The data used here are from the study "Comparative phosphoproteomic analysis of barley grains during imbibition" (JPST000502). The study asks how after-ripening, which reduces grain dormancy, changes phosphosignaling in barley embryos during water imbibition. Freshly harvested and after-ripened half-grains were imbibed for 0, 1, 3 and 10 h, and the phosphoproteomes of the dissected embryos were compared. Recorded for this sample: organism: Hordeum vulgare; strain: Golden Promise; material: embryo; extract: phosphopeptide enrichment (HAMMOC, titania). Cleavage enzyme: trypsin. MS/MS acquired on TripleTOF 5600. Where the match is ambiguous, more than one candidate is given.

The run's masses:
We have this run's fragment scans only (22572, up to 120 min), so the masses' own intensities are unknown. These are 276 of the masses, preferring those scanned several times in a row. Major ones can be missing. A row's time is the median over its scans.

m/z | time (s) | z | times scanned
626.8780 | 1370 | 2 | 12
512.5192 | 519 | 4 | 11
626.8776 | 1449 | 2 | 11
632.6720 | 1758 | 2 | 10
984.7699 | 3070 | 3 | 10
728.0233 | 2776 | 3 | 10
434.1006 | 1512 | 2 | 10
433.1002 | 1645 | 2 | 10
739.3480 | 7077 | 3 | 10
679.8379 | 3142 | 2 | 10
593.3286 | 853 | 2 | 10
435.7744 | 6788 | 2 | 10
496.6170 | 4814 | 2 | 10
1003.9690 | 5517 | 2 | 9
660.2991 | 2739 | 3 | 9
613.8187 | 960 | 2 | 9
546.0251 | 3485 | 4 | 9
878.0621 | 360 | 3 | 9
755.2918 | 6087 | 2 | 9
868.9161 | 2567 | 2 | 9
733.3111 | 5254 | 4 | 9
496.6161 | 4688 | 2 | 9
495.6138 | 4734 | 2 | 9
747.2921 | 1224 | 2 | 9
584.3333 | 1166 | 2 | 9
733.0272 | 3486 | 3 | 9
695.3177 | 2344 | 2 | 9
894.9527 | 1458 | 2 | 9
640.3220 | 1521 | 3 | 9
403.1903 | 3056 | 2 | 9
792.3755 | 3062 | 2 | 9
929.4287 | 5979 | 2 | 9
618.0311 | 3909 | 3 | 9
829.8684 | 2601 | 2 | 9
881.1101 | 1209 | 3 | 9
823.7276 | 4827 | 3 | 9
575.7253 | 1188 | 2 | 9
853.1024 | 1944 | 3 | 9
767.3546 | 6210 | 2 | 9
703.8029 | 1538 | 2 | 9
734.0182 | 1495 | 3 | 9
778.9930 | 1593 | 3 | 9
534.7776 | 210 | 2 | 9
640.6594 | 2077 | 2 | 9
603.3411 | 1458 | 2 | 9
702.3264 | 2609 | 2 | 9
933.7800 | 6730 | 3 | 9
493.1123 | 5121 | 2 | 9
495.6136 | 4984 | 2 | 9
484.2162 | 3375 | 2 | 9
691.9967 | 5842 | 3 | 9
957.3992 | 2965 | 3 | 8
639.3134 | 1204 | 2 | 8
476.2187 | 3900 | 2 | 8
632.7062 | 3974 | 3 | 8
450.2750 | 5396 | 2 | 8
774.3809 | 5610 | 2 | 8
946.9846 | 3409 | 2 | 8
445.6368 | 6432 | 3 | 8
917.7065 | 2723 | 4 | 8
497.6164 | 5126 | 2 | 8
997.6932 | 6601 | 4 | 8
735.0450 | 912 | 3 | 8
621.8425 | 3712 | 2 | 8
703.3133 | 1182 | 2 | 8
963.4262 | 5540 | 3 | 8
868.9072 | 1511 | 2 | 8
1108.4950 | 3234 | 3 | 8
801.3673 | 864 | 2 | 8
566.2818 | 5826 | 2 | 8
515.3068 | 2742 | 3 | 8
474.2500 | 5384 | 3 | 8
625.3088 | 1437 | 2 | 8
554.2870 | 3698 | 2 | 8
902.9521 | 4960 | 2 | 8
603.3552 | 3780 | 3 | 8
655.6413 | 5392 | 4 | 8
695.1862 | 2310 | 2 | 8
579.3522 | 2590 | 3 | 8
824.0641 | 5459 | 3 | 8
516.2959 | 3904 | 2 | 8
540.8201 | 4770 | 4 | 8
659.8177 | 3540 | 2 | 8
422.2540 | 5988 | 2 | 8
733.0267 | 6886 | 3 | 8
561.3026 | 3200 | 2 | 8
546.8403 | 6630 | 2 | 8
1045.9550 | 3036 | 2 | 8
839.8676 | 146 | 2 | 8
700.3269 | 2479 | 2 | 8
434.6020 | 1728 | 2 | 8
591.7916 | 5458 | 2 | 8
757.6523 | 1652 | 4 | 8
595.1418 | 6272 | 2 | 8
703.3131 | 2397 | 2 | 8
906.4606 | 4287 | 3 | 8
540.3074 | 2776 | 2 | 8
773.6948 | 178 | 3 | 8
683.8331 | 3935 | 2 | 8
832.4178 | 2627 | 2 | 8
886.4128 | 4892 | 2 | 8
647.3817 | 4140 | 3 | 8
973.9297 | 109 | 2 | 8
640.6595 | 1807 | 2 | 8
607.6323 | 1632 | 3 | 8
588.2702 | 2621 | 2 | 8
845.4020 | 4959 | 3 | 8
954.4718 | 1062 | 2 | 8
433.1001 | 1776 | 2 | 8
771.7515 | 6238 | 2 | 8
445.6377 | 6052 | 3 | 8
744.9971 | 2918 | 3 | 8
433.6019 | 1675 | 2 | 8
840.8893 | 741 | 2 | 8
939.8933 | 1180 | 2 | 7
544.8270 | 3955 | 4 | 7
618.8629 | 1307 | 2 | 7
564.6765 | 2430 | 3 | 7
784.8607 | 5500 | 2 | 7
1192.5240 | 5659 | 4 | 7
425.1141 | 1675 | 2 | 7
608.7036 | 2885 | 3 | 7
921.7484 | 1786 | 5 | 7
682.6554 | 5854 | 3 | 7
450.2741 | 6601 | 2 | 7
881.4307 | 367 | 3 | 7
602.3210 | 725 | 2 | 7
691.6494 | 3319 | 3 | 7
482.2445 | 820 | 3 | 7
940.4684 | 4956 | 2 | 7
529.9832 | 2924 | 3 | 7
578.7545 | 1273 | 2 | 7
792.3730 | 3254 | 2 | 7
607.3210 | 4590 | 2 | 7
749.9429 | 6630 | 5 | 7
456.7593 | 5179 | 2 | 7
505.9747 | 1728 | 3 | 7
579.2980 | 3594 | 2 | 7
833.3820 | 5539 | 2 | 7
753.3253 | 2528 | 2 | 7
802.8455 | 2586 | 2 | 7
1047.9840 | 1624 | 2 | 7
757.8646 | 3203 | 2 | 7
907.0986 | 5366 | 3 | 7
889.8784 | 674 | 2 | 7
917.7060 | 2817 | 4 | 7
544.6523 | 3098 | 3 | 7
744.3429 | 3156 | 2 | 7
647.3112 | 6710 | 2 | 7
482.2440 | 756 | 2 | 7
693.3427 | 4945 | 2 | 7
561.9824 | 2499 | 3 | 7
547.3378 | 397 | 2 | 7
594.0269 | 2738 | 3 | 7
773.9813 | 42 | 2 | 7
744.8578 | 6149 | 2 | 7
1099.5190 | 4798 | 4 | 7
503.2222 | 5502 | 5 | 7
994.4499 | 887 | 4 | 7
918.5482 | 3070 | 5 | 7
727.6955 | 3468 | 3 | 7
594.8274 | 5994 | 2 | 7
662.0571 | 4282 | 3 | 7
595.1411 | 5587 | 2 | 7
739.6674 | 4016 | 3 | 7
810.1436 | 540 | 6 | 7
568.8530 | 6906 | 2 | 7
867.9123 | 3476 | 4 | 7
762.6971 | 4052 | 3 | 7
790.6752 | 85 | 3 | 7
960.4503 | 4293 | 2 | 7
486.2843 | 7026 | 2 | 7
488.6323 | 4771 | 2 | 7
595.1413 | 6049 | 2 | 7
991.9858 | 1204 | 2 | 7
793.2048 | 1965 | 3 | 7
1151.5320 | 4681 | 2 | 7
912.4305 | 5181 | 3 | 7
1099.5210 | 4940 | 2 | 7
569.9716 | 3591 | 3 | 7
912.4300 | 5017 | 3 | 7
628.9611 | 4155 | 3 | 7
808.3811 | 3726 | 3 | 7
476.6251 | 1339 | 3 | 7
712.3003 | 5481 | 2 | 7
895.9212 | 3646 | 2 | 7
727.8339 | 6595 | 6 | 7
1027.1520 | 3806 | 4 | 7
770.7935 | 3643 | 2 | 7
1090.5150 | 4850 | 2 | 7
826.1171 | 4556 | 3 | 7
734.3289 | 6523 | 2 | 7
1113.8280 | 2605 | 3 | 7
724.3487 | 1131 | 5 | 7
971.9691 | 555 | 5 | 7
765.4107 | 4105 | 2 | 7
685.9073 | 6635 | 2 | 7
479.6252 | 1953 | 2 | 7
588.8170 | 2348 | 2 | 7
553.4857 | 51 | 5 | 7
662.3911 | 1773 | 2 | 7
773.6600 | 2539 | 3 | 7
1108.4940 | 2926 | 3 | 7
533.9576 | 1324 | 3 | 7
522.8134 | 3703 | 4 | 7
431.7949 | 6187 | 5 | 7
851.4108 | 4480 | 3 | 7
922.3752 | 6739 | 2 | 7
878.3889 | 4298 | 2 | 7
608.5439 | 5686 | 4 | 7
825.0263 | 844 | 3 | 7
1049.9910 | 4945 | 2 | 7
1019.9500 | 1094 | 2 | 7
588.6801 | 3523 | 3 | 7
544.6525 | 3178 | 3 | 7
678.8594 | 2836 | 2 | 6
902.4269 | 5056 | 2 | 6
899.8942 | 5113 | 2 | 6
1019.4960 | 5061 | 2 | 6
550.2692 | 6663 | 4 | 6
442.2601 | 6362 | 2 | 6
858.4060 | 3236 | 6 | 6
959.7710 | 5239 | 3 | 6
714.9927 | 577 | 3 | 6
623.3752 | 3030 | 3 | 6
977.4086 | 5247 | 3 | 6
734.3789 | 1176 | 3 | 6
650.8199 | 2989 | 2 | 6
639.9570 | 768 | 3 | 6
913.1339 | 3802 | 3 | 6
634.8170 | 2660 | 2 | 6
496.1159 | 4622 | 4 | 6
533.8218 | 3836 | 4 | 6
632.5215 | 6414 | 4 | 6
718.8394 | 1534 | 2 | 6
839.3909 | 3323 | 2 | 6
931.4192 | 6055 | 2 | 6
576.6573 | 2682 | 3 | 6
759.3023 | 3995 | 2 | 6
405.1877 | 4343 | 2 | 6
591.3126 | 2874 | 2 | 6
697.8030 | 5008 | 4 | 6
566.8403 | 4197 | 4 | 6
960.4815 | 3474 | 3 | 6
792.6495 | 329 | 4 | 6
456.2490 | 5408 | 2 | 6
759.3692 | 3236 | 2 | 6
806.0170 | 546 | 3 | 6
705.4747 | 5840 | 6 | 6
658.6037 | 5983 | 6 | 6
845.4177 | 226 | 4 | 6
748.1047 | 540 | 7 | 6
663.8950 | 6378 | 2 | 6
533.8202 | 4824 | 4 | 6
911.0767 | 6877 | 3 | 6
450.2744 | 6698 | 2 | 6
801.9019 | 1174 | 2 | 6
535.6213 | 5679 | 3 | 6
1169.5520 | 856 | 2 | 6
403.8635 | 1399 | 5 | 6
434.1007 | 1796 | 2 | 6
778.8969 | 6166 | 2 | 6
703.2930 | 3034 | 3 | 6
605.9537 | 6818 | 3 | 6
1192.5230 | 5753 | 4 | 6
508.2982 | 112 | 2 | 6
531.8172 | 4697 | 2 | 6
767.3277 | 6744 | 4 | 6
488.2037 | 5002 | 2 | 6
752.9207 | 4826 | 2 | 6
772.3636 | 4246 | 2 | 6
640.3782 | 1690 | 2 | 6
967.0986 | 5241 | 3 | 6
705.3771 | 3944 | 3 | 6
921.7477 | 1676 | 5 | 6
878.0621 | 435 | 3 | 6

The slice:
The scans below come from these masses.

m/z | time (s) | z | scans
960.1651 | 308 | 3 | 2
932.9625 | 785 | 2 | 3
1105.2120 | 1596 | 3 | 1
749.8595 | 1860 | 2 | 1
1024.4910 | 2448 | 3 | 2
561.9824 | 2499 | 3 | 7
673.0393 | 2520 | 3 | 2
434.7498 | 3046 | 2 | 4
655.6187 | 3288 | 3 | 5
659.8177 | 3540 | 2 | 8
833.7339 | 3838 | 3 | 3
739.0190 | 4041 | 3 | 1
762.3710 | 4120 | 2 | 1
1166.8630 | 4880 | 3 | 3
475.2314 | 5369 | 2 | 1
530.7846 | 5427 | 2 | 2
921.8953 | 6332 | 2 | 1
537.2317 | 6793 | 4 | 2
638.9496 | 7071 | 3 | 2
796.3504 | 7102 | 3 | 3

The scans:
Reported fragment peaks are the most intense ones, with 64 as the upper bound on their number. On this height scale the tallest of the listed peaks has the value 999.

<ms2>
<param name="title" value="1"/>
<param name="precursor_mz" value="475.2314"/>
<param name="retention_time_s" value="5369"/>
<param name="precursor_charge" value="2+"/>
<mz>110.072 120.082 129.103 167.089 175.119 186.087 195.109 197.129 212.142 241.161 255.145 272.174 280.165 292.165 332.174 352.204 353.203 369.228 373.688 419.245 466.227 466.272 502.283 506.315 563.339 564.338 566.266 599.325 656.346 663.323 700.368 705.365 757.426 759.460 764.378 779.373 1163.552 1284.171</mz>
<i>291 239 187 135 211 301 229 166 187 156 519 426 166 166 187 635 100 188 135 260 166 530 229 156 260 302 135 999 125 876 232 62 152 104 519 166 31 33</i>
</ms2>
Ranking:
- GQTPM[Oxidation]FPR (0.99)
Fragment ions:
  175.119 y1
  272.174 y2
  419.245 y3
  566.266 y4
  663.323 y5
  764.378 y6
  186.087 b2
  255.145 y2-NH3
  373.688 y6-H2O 2+
  466.227 precursor-H2O 2+
  120.082 imm F

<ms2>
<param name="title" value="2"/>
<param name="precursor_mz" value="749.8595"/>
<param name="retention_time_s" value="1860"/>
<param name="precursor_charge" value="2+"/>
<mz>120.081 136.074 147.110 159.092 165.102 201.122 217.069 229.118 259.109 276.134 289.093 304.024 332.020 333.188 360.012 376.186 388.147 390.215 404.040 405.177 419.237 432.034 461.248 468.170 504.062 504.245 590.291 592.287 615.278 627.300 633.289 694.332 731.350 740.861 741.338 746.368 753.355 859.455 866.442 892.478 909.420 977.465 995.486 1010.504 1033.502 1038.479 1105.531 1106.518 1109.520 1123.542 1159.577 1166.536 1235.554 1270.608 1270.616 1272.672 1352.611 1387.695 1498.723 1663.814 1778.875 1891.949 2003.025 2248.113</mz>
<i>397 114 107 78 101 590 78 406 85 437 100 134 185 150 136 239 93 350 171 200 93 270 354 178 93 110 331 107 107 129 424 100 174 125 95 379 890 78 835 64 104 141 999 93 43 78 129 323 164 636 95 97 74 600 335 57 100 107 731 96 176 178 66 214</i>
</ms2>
Ranking:
- DIFQEIYEAGWK (0.90)
Fragment ions:
  147.110 y1
  333.188 y2
  390.215 y3
  461.248 y4
  590.291 y5
  753.355 y6
  866.442 y7
  995.486 y8
  1123.542 y9
  1270.608 y10
  229.118 b2
  376.186 b3
  504.245 b4
  633.289 b5
  746.368 b6
  909.420 b7
  1038.479 b8
  1109.520 b9
  1166.536 b10
  1352.611 b11
  977.465 y8-H2O
  1105.531 y9-H2O
  1106.518 y9-NH3
  627.300 y10-NH3 2+
  615.278 b5-H2O
  201.122 a2
  740.861 precursor-H2O 2+
  741.338 precursor-NH3 2+
  1498.723 precursor
  276.134 internal-FQ
  405.177 internal-FQE
  120.081 imm F
  136.074 imm Y
  159.092 imm W

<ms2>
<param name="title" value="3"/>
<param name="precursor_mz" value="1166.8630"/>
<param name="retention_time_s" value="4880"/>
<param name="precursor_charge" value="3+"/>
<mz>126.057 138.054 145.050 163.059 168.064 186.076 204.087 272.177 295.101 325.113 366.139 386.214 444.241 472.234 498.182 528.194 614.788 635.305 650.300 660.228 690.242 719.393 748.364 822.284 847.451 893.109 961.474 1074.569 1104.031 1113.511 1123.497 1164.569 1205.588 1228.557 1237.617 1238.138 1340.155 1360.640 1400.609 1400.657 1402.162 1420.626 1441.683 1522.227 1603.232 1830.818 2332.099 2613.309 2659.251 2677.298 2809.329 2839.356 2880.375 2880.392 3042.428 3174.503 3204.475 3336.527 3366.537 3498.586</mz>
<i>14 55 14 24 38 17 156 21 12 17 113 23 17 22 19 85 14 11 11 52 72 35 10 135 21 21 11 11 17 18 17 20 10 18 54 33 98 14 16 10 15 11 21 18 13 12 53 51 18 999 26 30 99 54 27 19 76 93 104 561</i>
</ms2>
Ranking: no confident match

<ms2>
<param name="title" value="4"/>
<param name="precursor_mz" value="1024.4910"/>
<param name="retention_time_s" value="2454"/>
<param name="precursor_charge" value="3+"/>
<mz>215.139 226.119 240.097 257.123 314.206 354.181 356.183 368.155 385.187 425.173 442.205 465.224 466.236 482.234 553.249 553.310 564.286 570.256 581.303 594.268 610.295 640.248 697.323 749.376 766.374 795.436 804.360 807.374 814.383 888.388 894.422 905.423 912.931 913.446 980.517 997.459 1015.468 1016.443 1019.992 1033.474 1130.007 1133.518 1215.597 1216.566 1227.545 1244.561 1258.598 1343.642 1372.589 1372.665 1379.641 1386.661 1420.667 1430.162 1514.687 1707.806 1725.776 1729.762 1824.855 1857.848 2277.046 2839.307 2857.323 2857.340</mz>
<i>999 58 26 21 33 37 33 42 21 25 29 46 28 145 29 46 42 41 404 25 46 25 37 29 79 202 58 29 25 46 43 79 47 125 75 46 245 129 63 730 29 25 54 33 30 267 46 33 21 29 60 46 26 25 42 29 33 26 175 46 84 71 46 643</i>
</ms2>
Ranking:
- QQQGQSFTQPQQQQSQSFGQPQQQVPV (0.99)
Fragment ions:
  215.139 y2
  314.206 y3
  795.436 y7
  980.517 y9
  257.123 b2
  385.187 b3
  442.205 b4
  570.256 b5
  804.360 b7
  905.423 b8
  1033.474 b9
  1258.598 b11
  1386.661 b12
  1514.687 b13
  1729.762 b15
  1857.848 b16
  2277.046 b20
  2857.323 b25
  240.097 b2-NH3
  368.155 b3-NH3
  425.173 b4-NH3
  888.388 b8-NH3
  1015.468 b9-H2O
  1016.443 b9-NH3
  2839.307 b25-H2O
  226.119 internal-QP
  482.234 internal-QPQQ
  581.303 internal-PQQQV
  610.295 internal-PQQQQ
  697.323 internal-PQQQQS

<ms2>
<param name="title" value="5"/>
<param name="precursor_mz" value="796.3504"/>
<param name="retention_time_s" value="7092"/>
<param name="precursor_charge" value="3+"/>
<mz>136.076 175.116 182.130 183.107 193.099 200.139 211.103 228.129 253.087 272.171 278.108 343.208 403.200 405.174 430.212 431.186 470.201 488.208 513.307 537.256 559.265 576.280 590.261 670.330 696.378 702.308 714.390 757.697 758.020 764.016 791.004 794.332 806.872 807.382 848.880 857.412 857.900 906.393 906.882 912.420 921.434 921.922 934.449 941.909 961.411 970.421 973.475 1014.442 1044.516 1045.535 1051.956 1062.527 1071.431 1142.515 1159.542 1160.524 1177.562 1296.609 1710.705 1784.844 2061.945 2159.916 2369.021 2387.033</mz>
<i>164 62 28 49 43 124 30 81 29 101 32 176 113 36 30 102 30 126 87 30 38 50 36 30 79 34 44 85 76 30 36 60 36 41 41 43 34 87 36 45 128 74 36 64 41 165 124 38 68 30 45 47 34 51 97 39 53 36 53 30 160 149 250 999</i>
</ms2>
Ranking:
- QVGYGATGTGTHDAGGYGGS[Phospho]GIAPR (0.90)
Fragment ions:
  175.116 y1
  272.171 y2
  343.208 y3
  513.307 y5
  1014.442 y10
  1142.515 y12
  1710.705 y18
  906.393 y19 2+
  941.909 y20 2+
  970.421 y21 2+
  1051.956 y22 2+
  2159.916 y23
  576.280 b6
  696.378 y8-H3PO4
  470.201 y9-H2O 2+
  973.475 y11-H3PO4
  1044.516 y12-H3PO4
  1159.542 y13-H3PO4
  1296.609 y14-H3PO4
  806.872 y18-H3PO4 2+
  857.412 y19-H3PO4 2+
  1784.844 y20-H3PO4
  921.434 y21-H3PO4 2+
  961.411 y21-H2O 2+
  2061.945 y23-H3PO4
  430.212 b4-H2O
  431.186 b4-NH3
  488.208 b5-NH3
  200.139 a2
  2387.033 precursor
  136.076 imm Y

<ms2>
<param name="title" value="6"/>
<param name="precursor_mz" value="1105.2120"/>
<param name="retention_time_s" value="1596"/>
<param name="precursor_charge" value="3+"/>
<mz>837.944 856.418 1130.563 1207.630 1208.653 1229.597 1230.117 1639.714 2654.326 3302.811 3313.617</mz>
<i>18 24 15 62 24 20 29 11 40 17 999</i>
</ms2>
Ranking:
- [Acetyl]-ASSDEKPVPTPASTGGDGGPAGKPTTTSTMLLDK (0.60)
Fragment ions:
  1207.630 y11
  837.944 y17 2+
  1130.563 y24 2+
  1229.597 y26 2+
  2654.326 y28
  856.418 b8
  1639.714 b17
  3313.617 precursor

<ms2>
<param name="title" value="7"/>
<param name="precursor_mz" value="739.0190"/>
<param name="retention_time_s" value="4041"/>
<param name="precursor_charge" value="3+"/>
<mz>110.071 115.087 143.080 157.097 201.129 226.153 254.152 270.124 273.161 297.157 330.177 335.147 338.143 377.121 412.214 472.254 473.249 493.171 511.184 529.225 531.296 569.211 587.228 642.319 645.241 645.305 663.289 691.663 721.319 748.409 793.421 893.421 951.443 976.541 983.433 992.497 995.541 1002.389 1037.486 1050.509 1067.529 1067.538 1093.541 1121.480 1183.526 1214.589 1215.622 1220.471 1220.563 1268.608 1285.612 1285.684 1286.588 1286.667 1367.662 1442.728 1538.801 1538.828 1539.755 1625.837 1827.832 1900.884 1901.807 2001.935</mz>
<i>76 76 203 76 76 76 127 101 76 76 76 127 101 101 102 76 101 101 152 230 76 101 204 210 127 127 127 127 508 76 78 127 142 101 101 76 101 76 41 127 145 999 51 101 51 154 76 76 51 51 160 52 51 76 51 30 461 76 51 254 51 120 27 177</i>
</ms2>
Ranking:
- AAATDC[Carbamidomethyl]SPGVAFPTNLLGHC[Carbamidomethyl]R (0.99)
Fragment ions:
  335.147 y2
  529.225 y4
  642.319 y5
  1067.538 y9
  1214.589 y10
  1538.801 y14
  1625.837 y15
  893.421 y16 2+
  1900.884 y17
  2001.935 y18
  143.080 b2
  1050.509 y9-NH3
  1268.608 y11-NH3
  1367.662 y12-NH3
  297.157 b4-H2O
  983.433 b11-H2O
  115.087 a2
  157.097 internal-GV
  254.152 internal-PGV
  472.254 internal-PGVAF
  110.071 imm H

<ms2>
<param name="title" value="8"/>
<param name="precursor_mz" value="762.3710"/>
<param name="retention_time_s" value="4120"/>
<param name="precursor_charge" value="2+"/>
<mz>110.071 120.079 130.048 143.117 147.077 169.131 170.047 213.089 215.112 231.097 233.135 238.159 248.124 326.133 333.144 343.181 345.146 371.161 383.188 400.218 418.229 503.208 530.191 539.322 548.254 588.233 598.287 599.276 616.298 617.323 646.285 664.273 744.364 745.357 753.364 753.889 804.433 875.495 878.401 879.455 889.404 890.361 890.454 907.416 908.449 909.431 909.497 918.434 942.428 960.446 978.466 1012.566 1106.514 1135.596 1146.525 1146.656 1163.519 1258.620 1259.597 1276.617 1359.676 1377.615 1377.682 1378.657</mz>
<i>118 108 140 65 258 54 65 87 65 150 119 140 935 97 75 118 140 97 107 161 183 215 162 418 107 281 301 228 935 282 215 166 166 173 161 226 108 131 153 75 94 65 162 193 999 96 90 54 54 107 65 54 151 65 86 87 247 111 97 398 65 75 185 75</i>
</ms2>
Ranking:
- SATENIFGSAQGLTQ (0.99)
Fragment ions:
  147.077 y1
  248.124 y2
  418.229 y4
  617.323 y6
  908.449 y9
  1135.596 y11
  503.208 b5
  616.298 b6
  907.416 b9
  978.466 b10
  1106.514 b11
  1163.519 b12
  1276.617 b13
  1377.682 b14
  130.048 y1-NH3
  231.097 y2-NH3
  400.218 y4-H2O
  744.364 y8-NH3
  890.454 y9-H2O
  371.161 b4-H2O
  598.287 b6-H2O
  599.276 b6-NH3
  745.357 b7-H2O
  889.404 b9-H2O
  960.446 b10-H2O
  1146.525 b12-NH3
  1258.620 b13-H2O
  1259.597 b13-NH3
  1359.676 b14-H2O
  753.364 precursor-H2O 2+
  120.079 imm F

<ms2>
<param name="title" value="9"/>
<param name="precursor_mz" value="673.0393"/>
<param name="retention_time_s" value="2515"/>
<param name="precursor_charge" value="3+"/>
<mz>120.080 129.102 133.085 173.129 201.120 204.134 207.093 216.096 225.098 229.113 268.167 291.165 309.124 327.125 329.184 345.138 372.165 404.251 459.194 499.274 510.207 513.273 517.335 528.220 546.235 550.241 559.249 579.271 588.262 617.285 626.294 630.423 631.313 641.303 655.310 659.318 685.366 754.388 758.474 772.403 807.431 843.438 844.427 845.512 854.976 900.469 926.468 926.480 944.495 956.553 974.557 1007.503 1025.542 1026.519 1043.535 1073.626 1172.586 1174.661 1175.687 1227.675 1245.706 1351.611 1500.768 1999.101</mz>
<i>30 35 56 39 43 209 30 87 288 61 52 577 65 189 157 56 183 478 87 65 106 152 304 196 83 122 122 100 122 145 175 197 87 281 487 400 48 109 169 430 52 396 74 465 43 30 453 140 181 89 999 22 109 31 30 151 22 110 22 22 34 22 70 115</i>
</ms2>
Ranking:
- SHFSSLLATVESQLLLSGK (0.99)
Fragment ions:
  204.134 y2
  291.165 y3
  404.251 y4
  517.335 y5
  630.423 y6
  758.474 y7
  845.512 y8
  974.557 y9
  1073.626 y10
  1174.661 y11
  1245.706 y12
  225.098 b2
  372.165 b3
  459.194 b4
  546.235 b5
  659.318 b6
  772.403 b7
  843.438 b8
  944.495 b9
  1043.535 b10
  1172.586 b11
  1500.768 b14
  807.431 b15 2+
  129.102 y1-H2O
  956.553 y9-H2O
  1227.675 y12-H2O
  528.220 b5-H2O
  641.303 b6-H2O
  754.388 b7-H2O
  926.468 b9-H2O
  1025.542 b10-H2O
  513.273 b10-H2O 2+
  854.976 b16-H2O 2+
  216.096 internal-SQ
  329.184 internal-SQL
  345.138 internal-ESQ
  120.080 imm F

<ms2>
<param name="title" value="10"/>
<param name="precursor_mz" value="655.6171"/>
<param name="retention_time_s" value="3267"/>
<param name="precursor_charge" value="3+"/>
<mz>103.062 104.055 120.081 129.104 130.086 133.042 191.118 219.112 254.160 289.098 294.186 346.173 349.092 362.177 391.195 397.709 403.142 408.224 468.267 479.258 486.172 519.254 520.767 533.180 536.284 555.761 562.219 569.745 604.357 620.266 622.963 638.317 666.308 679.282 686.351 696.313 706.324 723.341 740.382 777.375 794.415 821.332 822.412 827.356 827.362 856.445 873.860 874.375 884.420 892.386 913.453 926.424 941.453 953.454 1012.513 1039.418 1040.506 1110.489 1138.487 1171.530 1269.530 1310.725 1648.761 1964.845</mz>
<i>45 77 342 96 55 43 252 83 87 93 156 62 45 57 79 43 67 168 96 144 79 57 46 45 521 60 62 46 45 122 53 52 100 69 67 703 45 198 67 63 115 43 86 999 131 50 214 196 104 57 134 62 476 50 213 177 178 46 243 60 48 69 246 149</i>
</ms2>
Ranking:
- AFPRVDS[Phospho]EGVMC[Carbamidomethyl]GANFK (0.99)
Fragment ions:
  294.186 y2
  408.224 y3
  479.258 y4
  536.284 y5
  696.313 y6
  827.356 y7
  926.424 y8
  873.860 y15 2+
  219.112 b2
  686.351 b6
  1039.418 b9
  1138.487 b10
  569.745 b10 2+
  1269.530 b11
  130.086 y1-NH3
  391.195 y3-NH3
  519.254 y5-NH3
  679.282 y6-NH3
  1648.761 y15-H3PO4
  884.420 b8-H3PO4
  941.453 b9-H3PO4
  1040.506 b10-H3PO4
  520.767 b10-H3PO4 2+
  666.308 b12-H3PO4 2+
  191.118 a2
  1110.489 a10
  622.963 precursor-H3PO4 3+
  1964.845 precursor
  254.160 internal-PR
  289.098 internal-C[Carbamidomethyl]GA
  104.055 imm M
  120.081 imm F
  133.042 imm C(cam)

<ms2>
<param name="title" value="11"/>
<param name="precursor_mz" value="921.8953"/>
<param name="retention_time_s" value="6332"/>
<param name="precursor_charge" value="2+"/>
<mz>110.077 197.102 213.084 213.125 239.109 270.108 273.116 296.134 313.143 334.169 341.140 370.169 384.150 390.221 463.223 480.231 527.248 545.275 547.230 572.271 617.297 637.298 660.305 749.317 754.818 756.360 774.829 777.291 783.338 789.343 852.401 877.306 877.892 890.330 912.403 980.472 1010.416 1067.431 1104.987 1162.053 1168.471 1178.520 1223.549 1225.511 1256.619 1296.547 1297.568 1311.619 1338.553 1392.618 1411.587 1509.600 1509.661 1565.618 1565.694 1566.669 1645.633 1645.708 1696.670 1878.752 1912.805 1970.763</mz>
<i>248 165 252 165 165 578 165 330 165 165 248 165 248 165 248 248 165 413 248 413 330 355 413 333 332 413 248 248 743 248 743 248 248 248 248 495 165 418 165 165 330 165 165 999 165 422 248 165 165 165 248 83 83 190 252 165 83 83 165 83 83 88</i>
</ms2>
Ranking:
- IYGPDAGTDYEDNQQR picked at isotope +1 (0.90)
Fragment ions:
  545.275 y4
  660.305 y5
  789.343 y6
  1067.431 y8
  1168.471 y9
  1225.511 y10
  1296.547 y11
  754.818 y13 2+
  1565.618 y14
  783.338 y14 2+
  617.297 b6
  1411.587 b13
  912.403 precursor-H2O 2+
  270.108 internal-GPD

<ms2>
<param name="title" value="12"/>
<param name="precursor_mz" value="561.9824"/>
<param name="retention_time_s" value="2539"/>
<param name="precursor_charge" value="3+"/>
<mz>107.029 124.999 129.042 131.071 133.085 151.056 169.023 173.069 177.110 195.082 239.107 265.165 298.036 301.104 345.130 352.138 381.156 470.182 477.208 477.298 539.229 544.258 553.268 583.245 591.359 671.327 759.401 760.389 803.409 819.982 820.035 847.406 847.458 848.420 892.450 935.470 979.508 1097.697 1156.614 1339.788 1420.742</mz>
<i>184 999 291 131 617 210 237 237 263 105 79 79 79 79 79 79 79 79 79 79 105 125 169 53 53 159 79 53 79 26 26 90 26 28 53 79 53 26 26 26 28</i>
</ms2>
Ranking: no confident match

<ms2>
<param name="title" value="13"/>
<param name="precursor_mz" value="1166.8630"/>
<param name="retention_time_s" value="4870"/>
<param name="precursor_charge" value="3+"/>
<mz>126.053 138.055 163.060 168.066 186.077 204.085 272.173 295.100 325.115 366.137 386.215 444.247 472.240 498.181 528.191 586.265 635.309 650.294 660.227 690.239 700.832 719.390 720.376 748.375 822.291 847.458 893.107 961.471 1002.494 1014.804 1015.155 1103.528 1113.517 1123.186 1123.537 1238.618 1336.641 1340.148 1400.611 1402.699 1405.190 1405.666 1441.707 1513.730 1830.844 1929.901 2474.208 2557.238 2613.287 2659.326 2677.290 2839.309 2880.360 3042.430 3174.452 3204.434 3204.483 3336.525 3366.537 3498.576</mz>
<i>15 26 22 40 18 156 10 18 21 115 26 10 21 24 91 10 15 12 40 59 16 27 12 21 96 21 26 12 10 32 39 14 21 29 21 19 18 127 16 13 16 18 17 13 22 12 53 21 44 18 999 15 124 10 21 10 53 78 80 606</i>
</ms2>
Ranking: no peptide assigned

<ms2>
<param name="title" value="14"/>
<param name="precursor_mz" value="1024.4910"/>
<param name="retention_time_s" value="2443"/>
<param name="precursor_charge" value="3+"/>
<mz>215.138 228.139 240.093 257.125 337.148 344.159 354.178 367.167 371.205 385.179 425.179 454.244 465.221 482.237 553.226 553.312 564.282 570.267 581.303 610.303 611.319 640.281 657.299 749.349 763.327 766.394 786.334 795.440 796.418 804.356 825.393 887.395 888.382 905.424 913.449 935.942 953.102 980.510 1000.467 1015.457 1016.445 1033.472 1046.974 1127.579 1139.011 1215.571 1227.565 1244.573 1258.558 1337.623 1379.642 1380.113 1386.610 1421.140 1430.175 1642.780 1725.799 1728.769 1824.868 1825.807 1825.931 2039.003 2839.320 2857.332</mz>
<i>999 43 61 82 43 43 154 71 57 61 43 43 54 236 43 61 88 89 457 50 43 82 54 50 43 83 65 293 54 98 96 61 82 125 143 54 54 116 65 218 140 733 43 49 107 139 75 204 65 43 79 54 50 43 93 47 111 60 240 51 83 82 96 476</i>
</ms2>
Same precursor as scan 4 and at about the same time. The peaks in common include scan 4's b5, b7, b8, b9, b25, y2, y7 and y9.
Ranking:
- QQQGQSFTQPQQQQSQSFGQPQQQVPV (0.99)
Fragment ions:
  215.138 y2
  795.440 y7
  980.510 y9
  1127.579 y10
  2039.003 y18
  257.125 b2
  385.179 b3
  570.267 b5
  657.299 b6
  804.356 b7
  905.424 b8
  1033.472 b9
  1258.558 b11
  1642.780 b14
  2857.332 b25
  240.093 b2-NH3
  367.167 b3-H2O
  425.179 b4-NH3
  553.226 b5-NH3
  640.281 b6-NH3
  887.395 b8-H2O
  888.382 b8-NH3
  1015.457 b9-H2O
  1016.445 b9-NH3
  2839.320 b25-H2O
  344.159 internal-QQS
  354.178 internal-QPQ
  482.237 internal-QPQQ
  581.303 internal-PQQQV

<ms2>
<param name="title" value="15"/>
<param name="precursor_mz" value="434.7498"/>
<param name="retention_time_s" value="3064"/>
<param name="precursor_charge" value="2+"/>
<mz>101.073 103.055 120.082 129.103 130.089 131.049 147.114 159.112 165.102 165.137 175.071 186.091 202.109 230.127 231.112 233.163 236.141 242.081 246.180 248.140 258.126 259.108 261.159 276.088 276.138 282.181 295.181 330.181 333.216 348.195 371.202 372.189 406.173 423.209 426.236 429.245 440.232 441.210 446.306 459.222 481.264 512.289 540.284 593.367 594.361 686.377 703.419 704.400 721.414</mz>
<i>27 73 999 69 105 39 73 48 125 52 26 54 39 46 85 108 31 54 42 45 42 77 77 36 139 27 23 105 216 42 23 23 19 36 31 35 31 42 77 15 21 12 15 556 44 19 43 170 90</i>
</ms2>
Ranking:
- FQFLSVK (0.90)
Fragment ions:
  147.114 y1
  246.180 y2
  333.216 y3
  446.306 y4
  593.367 y5
  721.414 y6
  276.138 b2
  423.209 b3
  129.103 y1-H2O
  130.089 y1-NH3
  703.419 y6-H2O
  704.400 y6-NH3
  258.126 b2-H2O
  259.108 b2-NH3
  406.173 b3-NH3
  248.140 a2
  426.236 precursor-NH3 2+
  330.181 internal-FLS-H2O
  348.195 internal-FLS
  101.073 imm Q
  120.082 imm F

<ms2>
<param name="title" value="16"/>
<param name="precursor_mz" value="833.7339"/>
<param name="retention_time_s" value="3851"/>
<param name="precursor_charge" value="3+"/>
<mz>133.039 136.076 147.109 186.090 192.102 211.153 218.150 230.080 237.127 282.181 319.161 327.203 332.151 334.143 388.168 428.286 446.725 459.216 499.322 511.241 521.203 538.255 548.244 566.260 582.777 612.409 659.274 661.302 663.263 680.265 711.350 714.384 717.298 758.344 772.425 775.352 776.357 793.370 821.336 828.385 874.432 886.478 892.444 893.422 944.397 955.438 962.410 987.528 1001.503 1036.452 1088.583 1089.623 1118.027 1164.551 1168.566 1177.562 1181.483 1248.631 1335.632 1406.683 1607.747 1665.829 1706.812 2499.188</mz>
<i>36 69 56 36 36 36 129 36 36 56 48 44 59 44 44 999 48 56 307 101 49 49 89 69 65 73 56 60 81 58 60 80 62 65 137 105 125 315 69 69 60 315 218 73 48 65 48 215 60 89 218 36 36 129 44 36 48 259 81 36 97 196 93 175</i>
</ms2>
Ranking:
- YTSDVNIVSNASC[Carbamidomethyl]TTNC[Carbamidomethyl]LAPLAK (0.99)
Fragment ions:
  218.150 y2
  428.286 y4
  499.322 y5
  612.409 y6
  772.425 y7
  886.478 y8
  987.528 y9
  1088.583 y10
  1335.632 y12
  1406.683 y13
  1607.747 y15
  1706.812 y16
  1118.027 y21 2+
  1168.566 y22 2+
  793.370 b7
  892.444 b8
  1164.551 b11
  334.143 b3-H2O
  548.244 b5-H2O
  663.263 b6-NH3
  775.352 b7-H2O
  776.357 b7-NH3
  874.432 b8-H2O
  237.127 a2
  2499.188 precursor
  282.181 internal-LAP
  327.203 internal-VNI
  136.076 imm Y

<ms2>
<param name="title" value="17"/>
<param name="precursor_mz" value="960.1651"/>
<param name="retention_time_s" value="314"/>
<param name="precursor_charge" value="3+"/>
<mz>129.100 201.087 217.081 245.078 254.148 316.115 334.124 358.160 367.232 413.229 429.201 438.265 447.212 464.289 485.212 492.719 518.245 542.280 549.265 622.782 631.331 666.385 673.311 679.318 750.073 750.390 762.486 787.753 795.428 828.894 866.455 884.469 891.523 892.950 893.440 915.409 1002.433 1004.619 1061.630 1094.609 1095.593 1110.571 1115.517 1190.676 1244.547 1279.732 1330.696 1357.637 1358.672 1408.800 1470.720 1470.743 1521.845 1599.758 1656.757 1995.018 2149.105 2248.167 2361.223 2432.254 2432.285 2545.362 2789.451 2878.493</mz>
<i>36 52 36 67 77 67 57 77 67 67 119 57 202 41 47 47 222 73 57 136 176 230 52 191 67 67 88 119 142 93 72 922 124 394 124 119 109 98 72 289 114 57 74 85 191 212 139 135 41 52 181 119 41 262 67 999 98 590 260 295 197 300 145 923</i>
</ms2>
Ranking:
- M[Oxidation]SHISTGGGASLELLEGKPLPGVLALDEA (0.99)
Fragment ions:
  334.124 y3
  447.212 y4
  518.245 y5
  631.331 y6
  884.469 y9
  1094.609 y11
  1279.732 y13
  1521.845 y15
  485.212 b4
  915.409 b10
  1002.433 b11
  1115.517 b12
  1244.547 b13
  622.782 b13 2+
  1357.637 b14
  679.318 b14 2+
  1470.720 b15
  1599.758 b16
  1656.757 b17
  828.894 b17 2+
  892.950 b18 2+
  1995.018 b20
  2149.105 b22
  2248.167 b23
  2361.223 b24
  2432.285 b25
  2545.362 b26
  1330.696 b27 2+
  2789.451 b28
  201.087 y2-H2O
  316.115 y3-H2O
  429.201 y4-H2O
  866.455 y9-H2O
  492.719 b11-H2O 2+
  549.265 b12-H2O 2+
  2878.493 precursor
  217.081 internal-DE-CO
  245.078 internal-DE
  254.148 internal-PGV
  358.160 internal-LDE
  367.232 internal-LPGV
  464.289 internal-PLPGV

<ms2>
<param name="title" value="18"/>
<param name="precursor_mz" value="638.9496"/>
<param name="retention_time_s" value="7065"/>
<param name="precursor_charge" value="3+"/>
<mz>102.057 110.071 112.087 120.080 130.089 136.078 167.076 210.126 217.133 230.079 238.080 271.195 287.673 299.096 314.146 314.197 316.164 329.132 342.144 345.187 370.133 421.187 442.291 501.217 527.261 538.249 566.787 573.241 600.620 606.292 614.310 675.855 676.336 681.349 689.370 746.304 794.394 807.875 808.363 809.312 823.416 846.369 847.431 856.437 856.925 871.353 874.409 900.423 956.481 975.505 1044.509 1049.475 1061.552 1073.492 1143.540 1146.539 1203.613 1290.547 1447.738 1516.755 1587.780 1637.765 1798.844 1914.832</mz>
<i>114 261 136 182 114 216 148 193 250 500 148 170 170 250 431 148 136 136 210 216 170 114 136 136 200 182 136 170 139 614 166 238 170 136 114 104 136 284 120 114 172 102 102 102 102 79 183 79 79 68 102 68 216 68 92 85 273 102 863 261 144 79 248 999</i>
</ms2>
Ranking:
- DGGAS[Phospho]PFAAAVSDDDRRK (0.99)
Fragment ions:
  287.673 y4 2+
  689.370 y5
  345.187 y5 2+
  1061.552 y9
  566.787 y10 2+
  1203.613 y11
  675.855 y12 2+
  1447.738 y13
  807.875 y14 2+
  900.423 y17 2+
  230.079 b3
  130.089 y1-NH3
  442.291 y3-NH3
  874.409 y7-NH3
  1044.509 y9-NH3
  1516.755 y14-H3PO4
  1587.780 y15-H3PO4
  794.394 y15-H3PO4 2+
  370.133 b5-H3PO4
  606.292 precursor-H3PO4 3+
  112.087 imm R-NH3
  120.080 imm F

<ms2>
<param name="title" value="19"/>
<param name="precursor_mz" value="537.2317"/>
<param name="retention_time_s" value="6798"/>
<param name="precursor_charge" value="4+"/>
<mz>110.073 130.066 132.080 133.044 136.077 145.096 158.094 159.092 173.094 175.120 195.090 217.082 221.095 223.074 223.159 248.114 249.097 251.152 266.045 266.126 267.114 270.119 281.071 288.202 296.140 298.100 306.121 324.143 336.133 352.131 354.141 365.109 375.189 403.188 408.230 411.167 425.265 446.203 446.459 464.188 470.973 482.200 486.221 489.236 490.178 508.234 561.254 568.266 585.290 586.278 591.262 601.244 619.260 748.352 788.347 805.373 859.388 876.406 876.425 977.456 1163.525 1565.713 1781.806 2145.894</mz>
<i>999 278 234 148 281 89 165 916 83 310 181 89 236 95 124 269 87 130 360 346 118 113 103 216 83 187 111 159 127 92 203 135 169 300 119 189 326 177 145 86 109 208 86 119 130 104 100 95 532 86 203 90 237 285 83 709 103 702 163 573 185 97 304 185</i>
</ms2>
Ranking:
- NC[Trioxidation]VSEHGAHWTAGYC[Carbamidomethyl]HLR (0.90)
Fragment ions:
  175.120 y1
  288.202 y2
  425.265 y3
  585.290 y4
  748.352 y5
  805.373 y6
  403.188 y6 2+
  876.406 y7
  977.456 y8
  489.236 y8 2+
  1163.525 y9
  1565.713 y13
  1781.806 y15
  446.203 y15 4+
  266.045 b2
  365.109 b3
  158.094 y1-NH3
  408.230 y3-NH3
  568.266 y4-NH3
  788.347 y6-NH3
  859.388 y7-NH3
  2145.894 precursor
  217.082 internal-SE
  251.152 internal-HL
  266.126 internal-HGA
  324.143 internal-HW
  354.141 internal-SEH
  110.073 imm H
  133.044 imm C(cam)
  136.077 imm Y
  159.092 imm W

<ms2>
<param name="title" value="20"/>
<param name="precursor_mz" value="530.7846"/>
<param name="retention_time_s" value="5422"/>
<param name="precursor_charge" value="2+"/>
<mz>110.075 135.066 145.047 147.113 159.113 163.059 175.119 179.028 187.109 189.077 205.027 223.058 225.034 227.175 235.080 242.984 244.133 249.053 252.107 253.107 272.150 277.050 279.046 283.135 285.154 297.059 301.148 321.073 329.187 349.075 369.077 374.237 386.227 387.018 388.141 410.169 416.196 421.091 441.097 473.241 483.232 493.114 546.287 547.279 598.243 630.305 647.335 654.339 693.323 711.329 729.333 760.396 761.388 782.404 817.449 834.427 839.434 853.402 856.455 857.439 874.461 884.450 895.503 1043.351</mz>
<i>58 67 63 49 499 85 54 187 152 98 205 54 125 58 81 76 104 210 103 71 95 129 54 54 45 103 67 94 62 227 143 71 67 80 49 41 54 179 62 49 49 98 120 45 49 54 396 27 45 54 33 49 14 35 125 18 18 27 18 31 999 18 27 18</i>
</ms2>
Ranking:
- SVGGITGDNLK (0.99)
Fragment ions:
  147.113 y1
  374.237 y3
  546.287 y5
  647.335 y6
  817.449 y8
  874.461 y9
  187.109 b2
  244.133 b3
  301.148 b4
  630.305 y6-NH3
  856.455 y9-H2O
  857.439 y9-NH3
  283.135 b4-H2O
  159.113 a2

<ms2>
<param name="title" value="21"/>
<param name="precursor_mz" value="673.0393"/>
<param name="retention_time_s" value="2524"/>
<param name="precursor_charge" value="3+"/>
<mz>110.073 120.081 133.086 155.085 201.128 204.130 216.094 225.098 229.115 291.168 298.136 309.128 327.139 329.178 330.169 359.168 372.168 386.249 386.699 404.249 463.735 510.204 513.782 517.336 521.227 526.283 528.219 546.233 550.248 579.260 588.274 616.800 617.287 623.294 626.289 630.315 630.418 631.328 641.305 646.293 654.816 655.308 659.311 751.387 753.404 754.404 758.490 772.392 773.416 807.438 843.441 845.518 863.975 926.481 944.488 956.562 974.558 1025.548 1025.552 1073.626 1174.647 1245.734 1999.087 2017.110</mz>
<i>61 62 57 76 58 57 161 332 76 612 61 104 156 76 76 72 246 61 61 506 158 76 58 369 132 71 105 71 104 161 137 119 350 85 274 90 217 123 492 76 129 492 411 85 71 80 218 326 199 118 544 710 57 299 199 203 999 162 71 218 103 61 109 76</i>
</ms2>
Same precursor as scan 9 and at about the same time. Recurring here: scan 9's y4, y5, y6, y7, y8, y9, y10 and y11.
Ranking:
- SHFSSLLATVESQLLLSGK (0.99)
Fragment ions:
  291.168 y3
  404.249 y4
  517.336 y5
  630.418 y6
  758.490 y7
  845.518 y8
  974.558 y9
  1073.626 y10
  1174.647 y11
  225.098 b2
  372.168 b3
  546.233 b5
  659.311 b6
  772.392 b7
  386.699 b7 2+
  843.441 b8
  944.488 b9
  630.315 b12 2+
  807.438 b15 2+
  863.975 b16 2+
  528.219 b5-H2O
  641.305 b6-H2O
  926.481 b9-H2O
  463.735 b9-H2O 2+
  1025.548 b10-H2O
  2017.110 precursor
  330.169 internal-TVE
  110.073 imm H
  120.081 imm F

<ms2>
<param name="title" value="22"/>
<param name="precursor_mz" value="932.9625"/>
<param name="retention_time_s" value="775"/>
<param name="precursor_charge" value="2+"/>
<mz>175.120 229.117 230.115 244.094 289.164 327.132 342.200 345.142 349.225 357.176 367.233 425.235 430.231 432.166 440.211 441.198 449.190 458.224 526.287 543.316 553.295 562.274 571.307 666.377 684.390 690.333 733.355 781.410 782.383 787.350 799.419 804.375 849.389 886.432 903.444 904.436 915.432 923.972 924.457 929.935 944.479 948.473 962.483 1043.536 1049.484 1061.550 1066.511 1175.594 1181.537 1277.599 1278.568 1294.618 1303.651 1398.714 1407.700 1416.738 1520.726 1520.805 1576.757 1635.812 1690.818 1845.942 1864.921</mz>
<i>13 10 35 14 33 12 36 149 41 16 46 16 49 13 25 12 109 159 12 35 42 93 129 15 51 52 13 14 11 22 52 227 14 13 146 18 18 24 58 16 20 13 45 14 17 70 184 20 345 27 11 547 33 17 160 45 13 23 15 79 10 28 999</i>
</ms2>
Ranking:
- TQDLILDYVNQLC[Carbamidomethyl]NR (0.99)
Fragment ions:
  175.120 y1
  289.164 y2
  449.190 y3
  562.274 y4
  690.333 y5
  804.375 y6
  903.444 y7
  1066.511 y8
  1181.537 y9
  1294.618 y10
  1407.700 y11
  1520.805 y12
  1635.812 y13
  230.115 b2
  345.142 b3
  458.224 b4
  571.307 b5
  684.390 b6
  799.419 b7
  962.483 b8
  1061.550 b9
  1175.594 b10
  1303.651 b11
  1416.738 b12
  1576.757 b13
  1690.818 b14
  432.166 y3-NH3
  787.350 y6-NH3
  886.432 y7-NH3
  1049.484 y8-NH3
  1277.599 y10-NH3
  327.132 b3-H2O
  440.211 b4-H2O
  441.198 b4-NH3
  553.295 b5-H2O
  666.377 b6-H2O
  781.410 b7-H2O
  782.383 b7-NH3
  944.479 b8-H2O
  1043.536 b9-H2O
  1398.714 b12-H2O
  430.231 a4
  543.316 a5
  924.457 precursor-NH3 2+
  1864.921 precursor
  229.117 internal-DL
  244.094 internal-QD
  342.200 internal-DLI
  357.176 internal-QDL

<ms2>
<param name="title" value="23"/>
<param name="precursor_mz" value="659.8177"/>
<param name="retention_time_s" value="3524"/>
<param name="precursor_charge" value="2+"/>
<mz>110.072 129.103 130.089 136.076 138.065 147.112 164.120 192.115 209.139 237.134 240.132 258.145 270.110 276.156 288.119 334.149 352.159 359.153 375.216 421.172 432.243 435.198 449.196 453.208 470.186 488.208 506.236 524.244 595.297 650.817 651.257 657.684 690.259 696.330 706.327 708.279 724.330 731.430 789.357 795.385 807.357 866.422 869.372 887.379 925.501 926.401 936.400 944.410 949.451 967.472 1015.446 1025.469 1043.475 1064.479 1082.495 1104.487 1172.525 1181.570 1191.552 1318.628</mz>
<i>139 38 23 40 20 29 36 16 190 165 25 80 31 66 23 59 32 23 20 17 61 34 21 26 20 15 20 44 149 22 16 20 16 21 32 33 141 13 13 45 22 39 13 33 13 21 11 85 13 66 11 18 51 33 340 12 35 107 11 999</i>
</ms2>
Ranking:
- HVDTAAEYGVEK (0.99)
Fragment ions:
  147.112 y1
  276.156 y2
  432.243 y4
  795.385 y7
  866.422 y8
  967.472 y9
  1082.495 y10
  1181.570 y11
  237.134 b2
  352.159 b3
  453.208 b4
  524.244 b5
  724.330 b7
  887.379 b8
  944.410 b9
  1043.475 b10
  1172.525 b11
  129.103 y1-H2O
  130.089 y1-NH3
  258.145 y2-H2O
  949.451 y9-H2O
  1064.479 y10-H2O
  334.149 b3-H2O
  435.198 b4-H2O
  506.236 b5-H2O
  869.372 b8-H2O
  926.401 b9-H2O
  1025.469 b10-H2O
  209.139 a2
  696.330 a7
  650.817 precursor-H2O 2+
  1318.628 precursor
  270.110 internal-DTA-H2O
  288.119 internal-DTA
  359.153 internal-DTAA
  421.172 internal-AEYG
  110.072 imm H
  136.076 imm Y

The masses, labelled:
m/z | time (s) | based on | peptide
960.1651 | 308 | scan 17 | M[Oxidation]SHISTGGGASLELLEGKPLPGVLALDEA
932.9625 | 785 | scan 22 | TQDLILDYVNQLC[Carbamidomethyl]NR
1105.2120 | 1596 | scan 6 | [Acetyl]-ASSDEKPVPTPASTGGDGGPAGKPTTTSTMLLDK (uncertain)
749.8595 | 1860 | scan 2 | DIFQEIYEAGWK
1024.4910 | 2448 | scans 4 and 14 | QQQGQSFTQPQQQQSQSFGQPQQQVPV
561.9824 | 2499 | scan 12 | likely a PEG-type polymer or detergent, one of a series with steps of C2H4O
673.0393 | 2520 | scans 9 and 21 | SHFSSLLATVESQLLLSGK
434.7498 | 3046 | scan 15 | FQFLSVK
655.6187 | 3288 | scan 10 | AFPRVDS[Phospho]EGVMC[Carbamidomethyl]GANFK
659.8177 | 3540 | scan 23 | HVDTAAEYGVEK
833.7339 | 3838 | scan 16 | YTSDVNIVSNASC[Carbamidomethyl]TTNC[Carbamidomethyl]LAPLAK
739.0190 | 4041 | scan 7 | AAATDC[Carbamidomethyl]SPGVAFPTNLLGHC[Carbamidomethyl]R
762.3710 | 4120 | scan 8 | SATENIFGSAQGLTQ
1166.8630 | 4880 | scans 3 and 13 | unassigned
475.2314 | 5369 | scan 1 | GQTPM[Oxidation]FPR
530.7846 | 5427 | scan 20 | SVGGITGDNLK
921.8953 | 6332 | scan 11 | IYGPDAGTDYEDNQQR picked at isotope +1
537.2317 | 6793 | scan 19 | NC[Trioxidation]VSEHGAHWTAGYC[Carbamidomethyl]HLR
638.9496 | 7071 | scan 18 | DGGAS[Phospho]PFAAAVSDDDRRK
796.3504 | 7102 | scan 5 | QVGYGATGTGTHDAGGYGGS[Phospho]GIAPR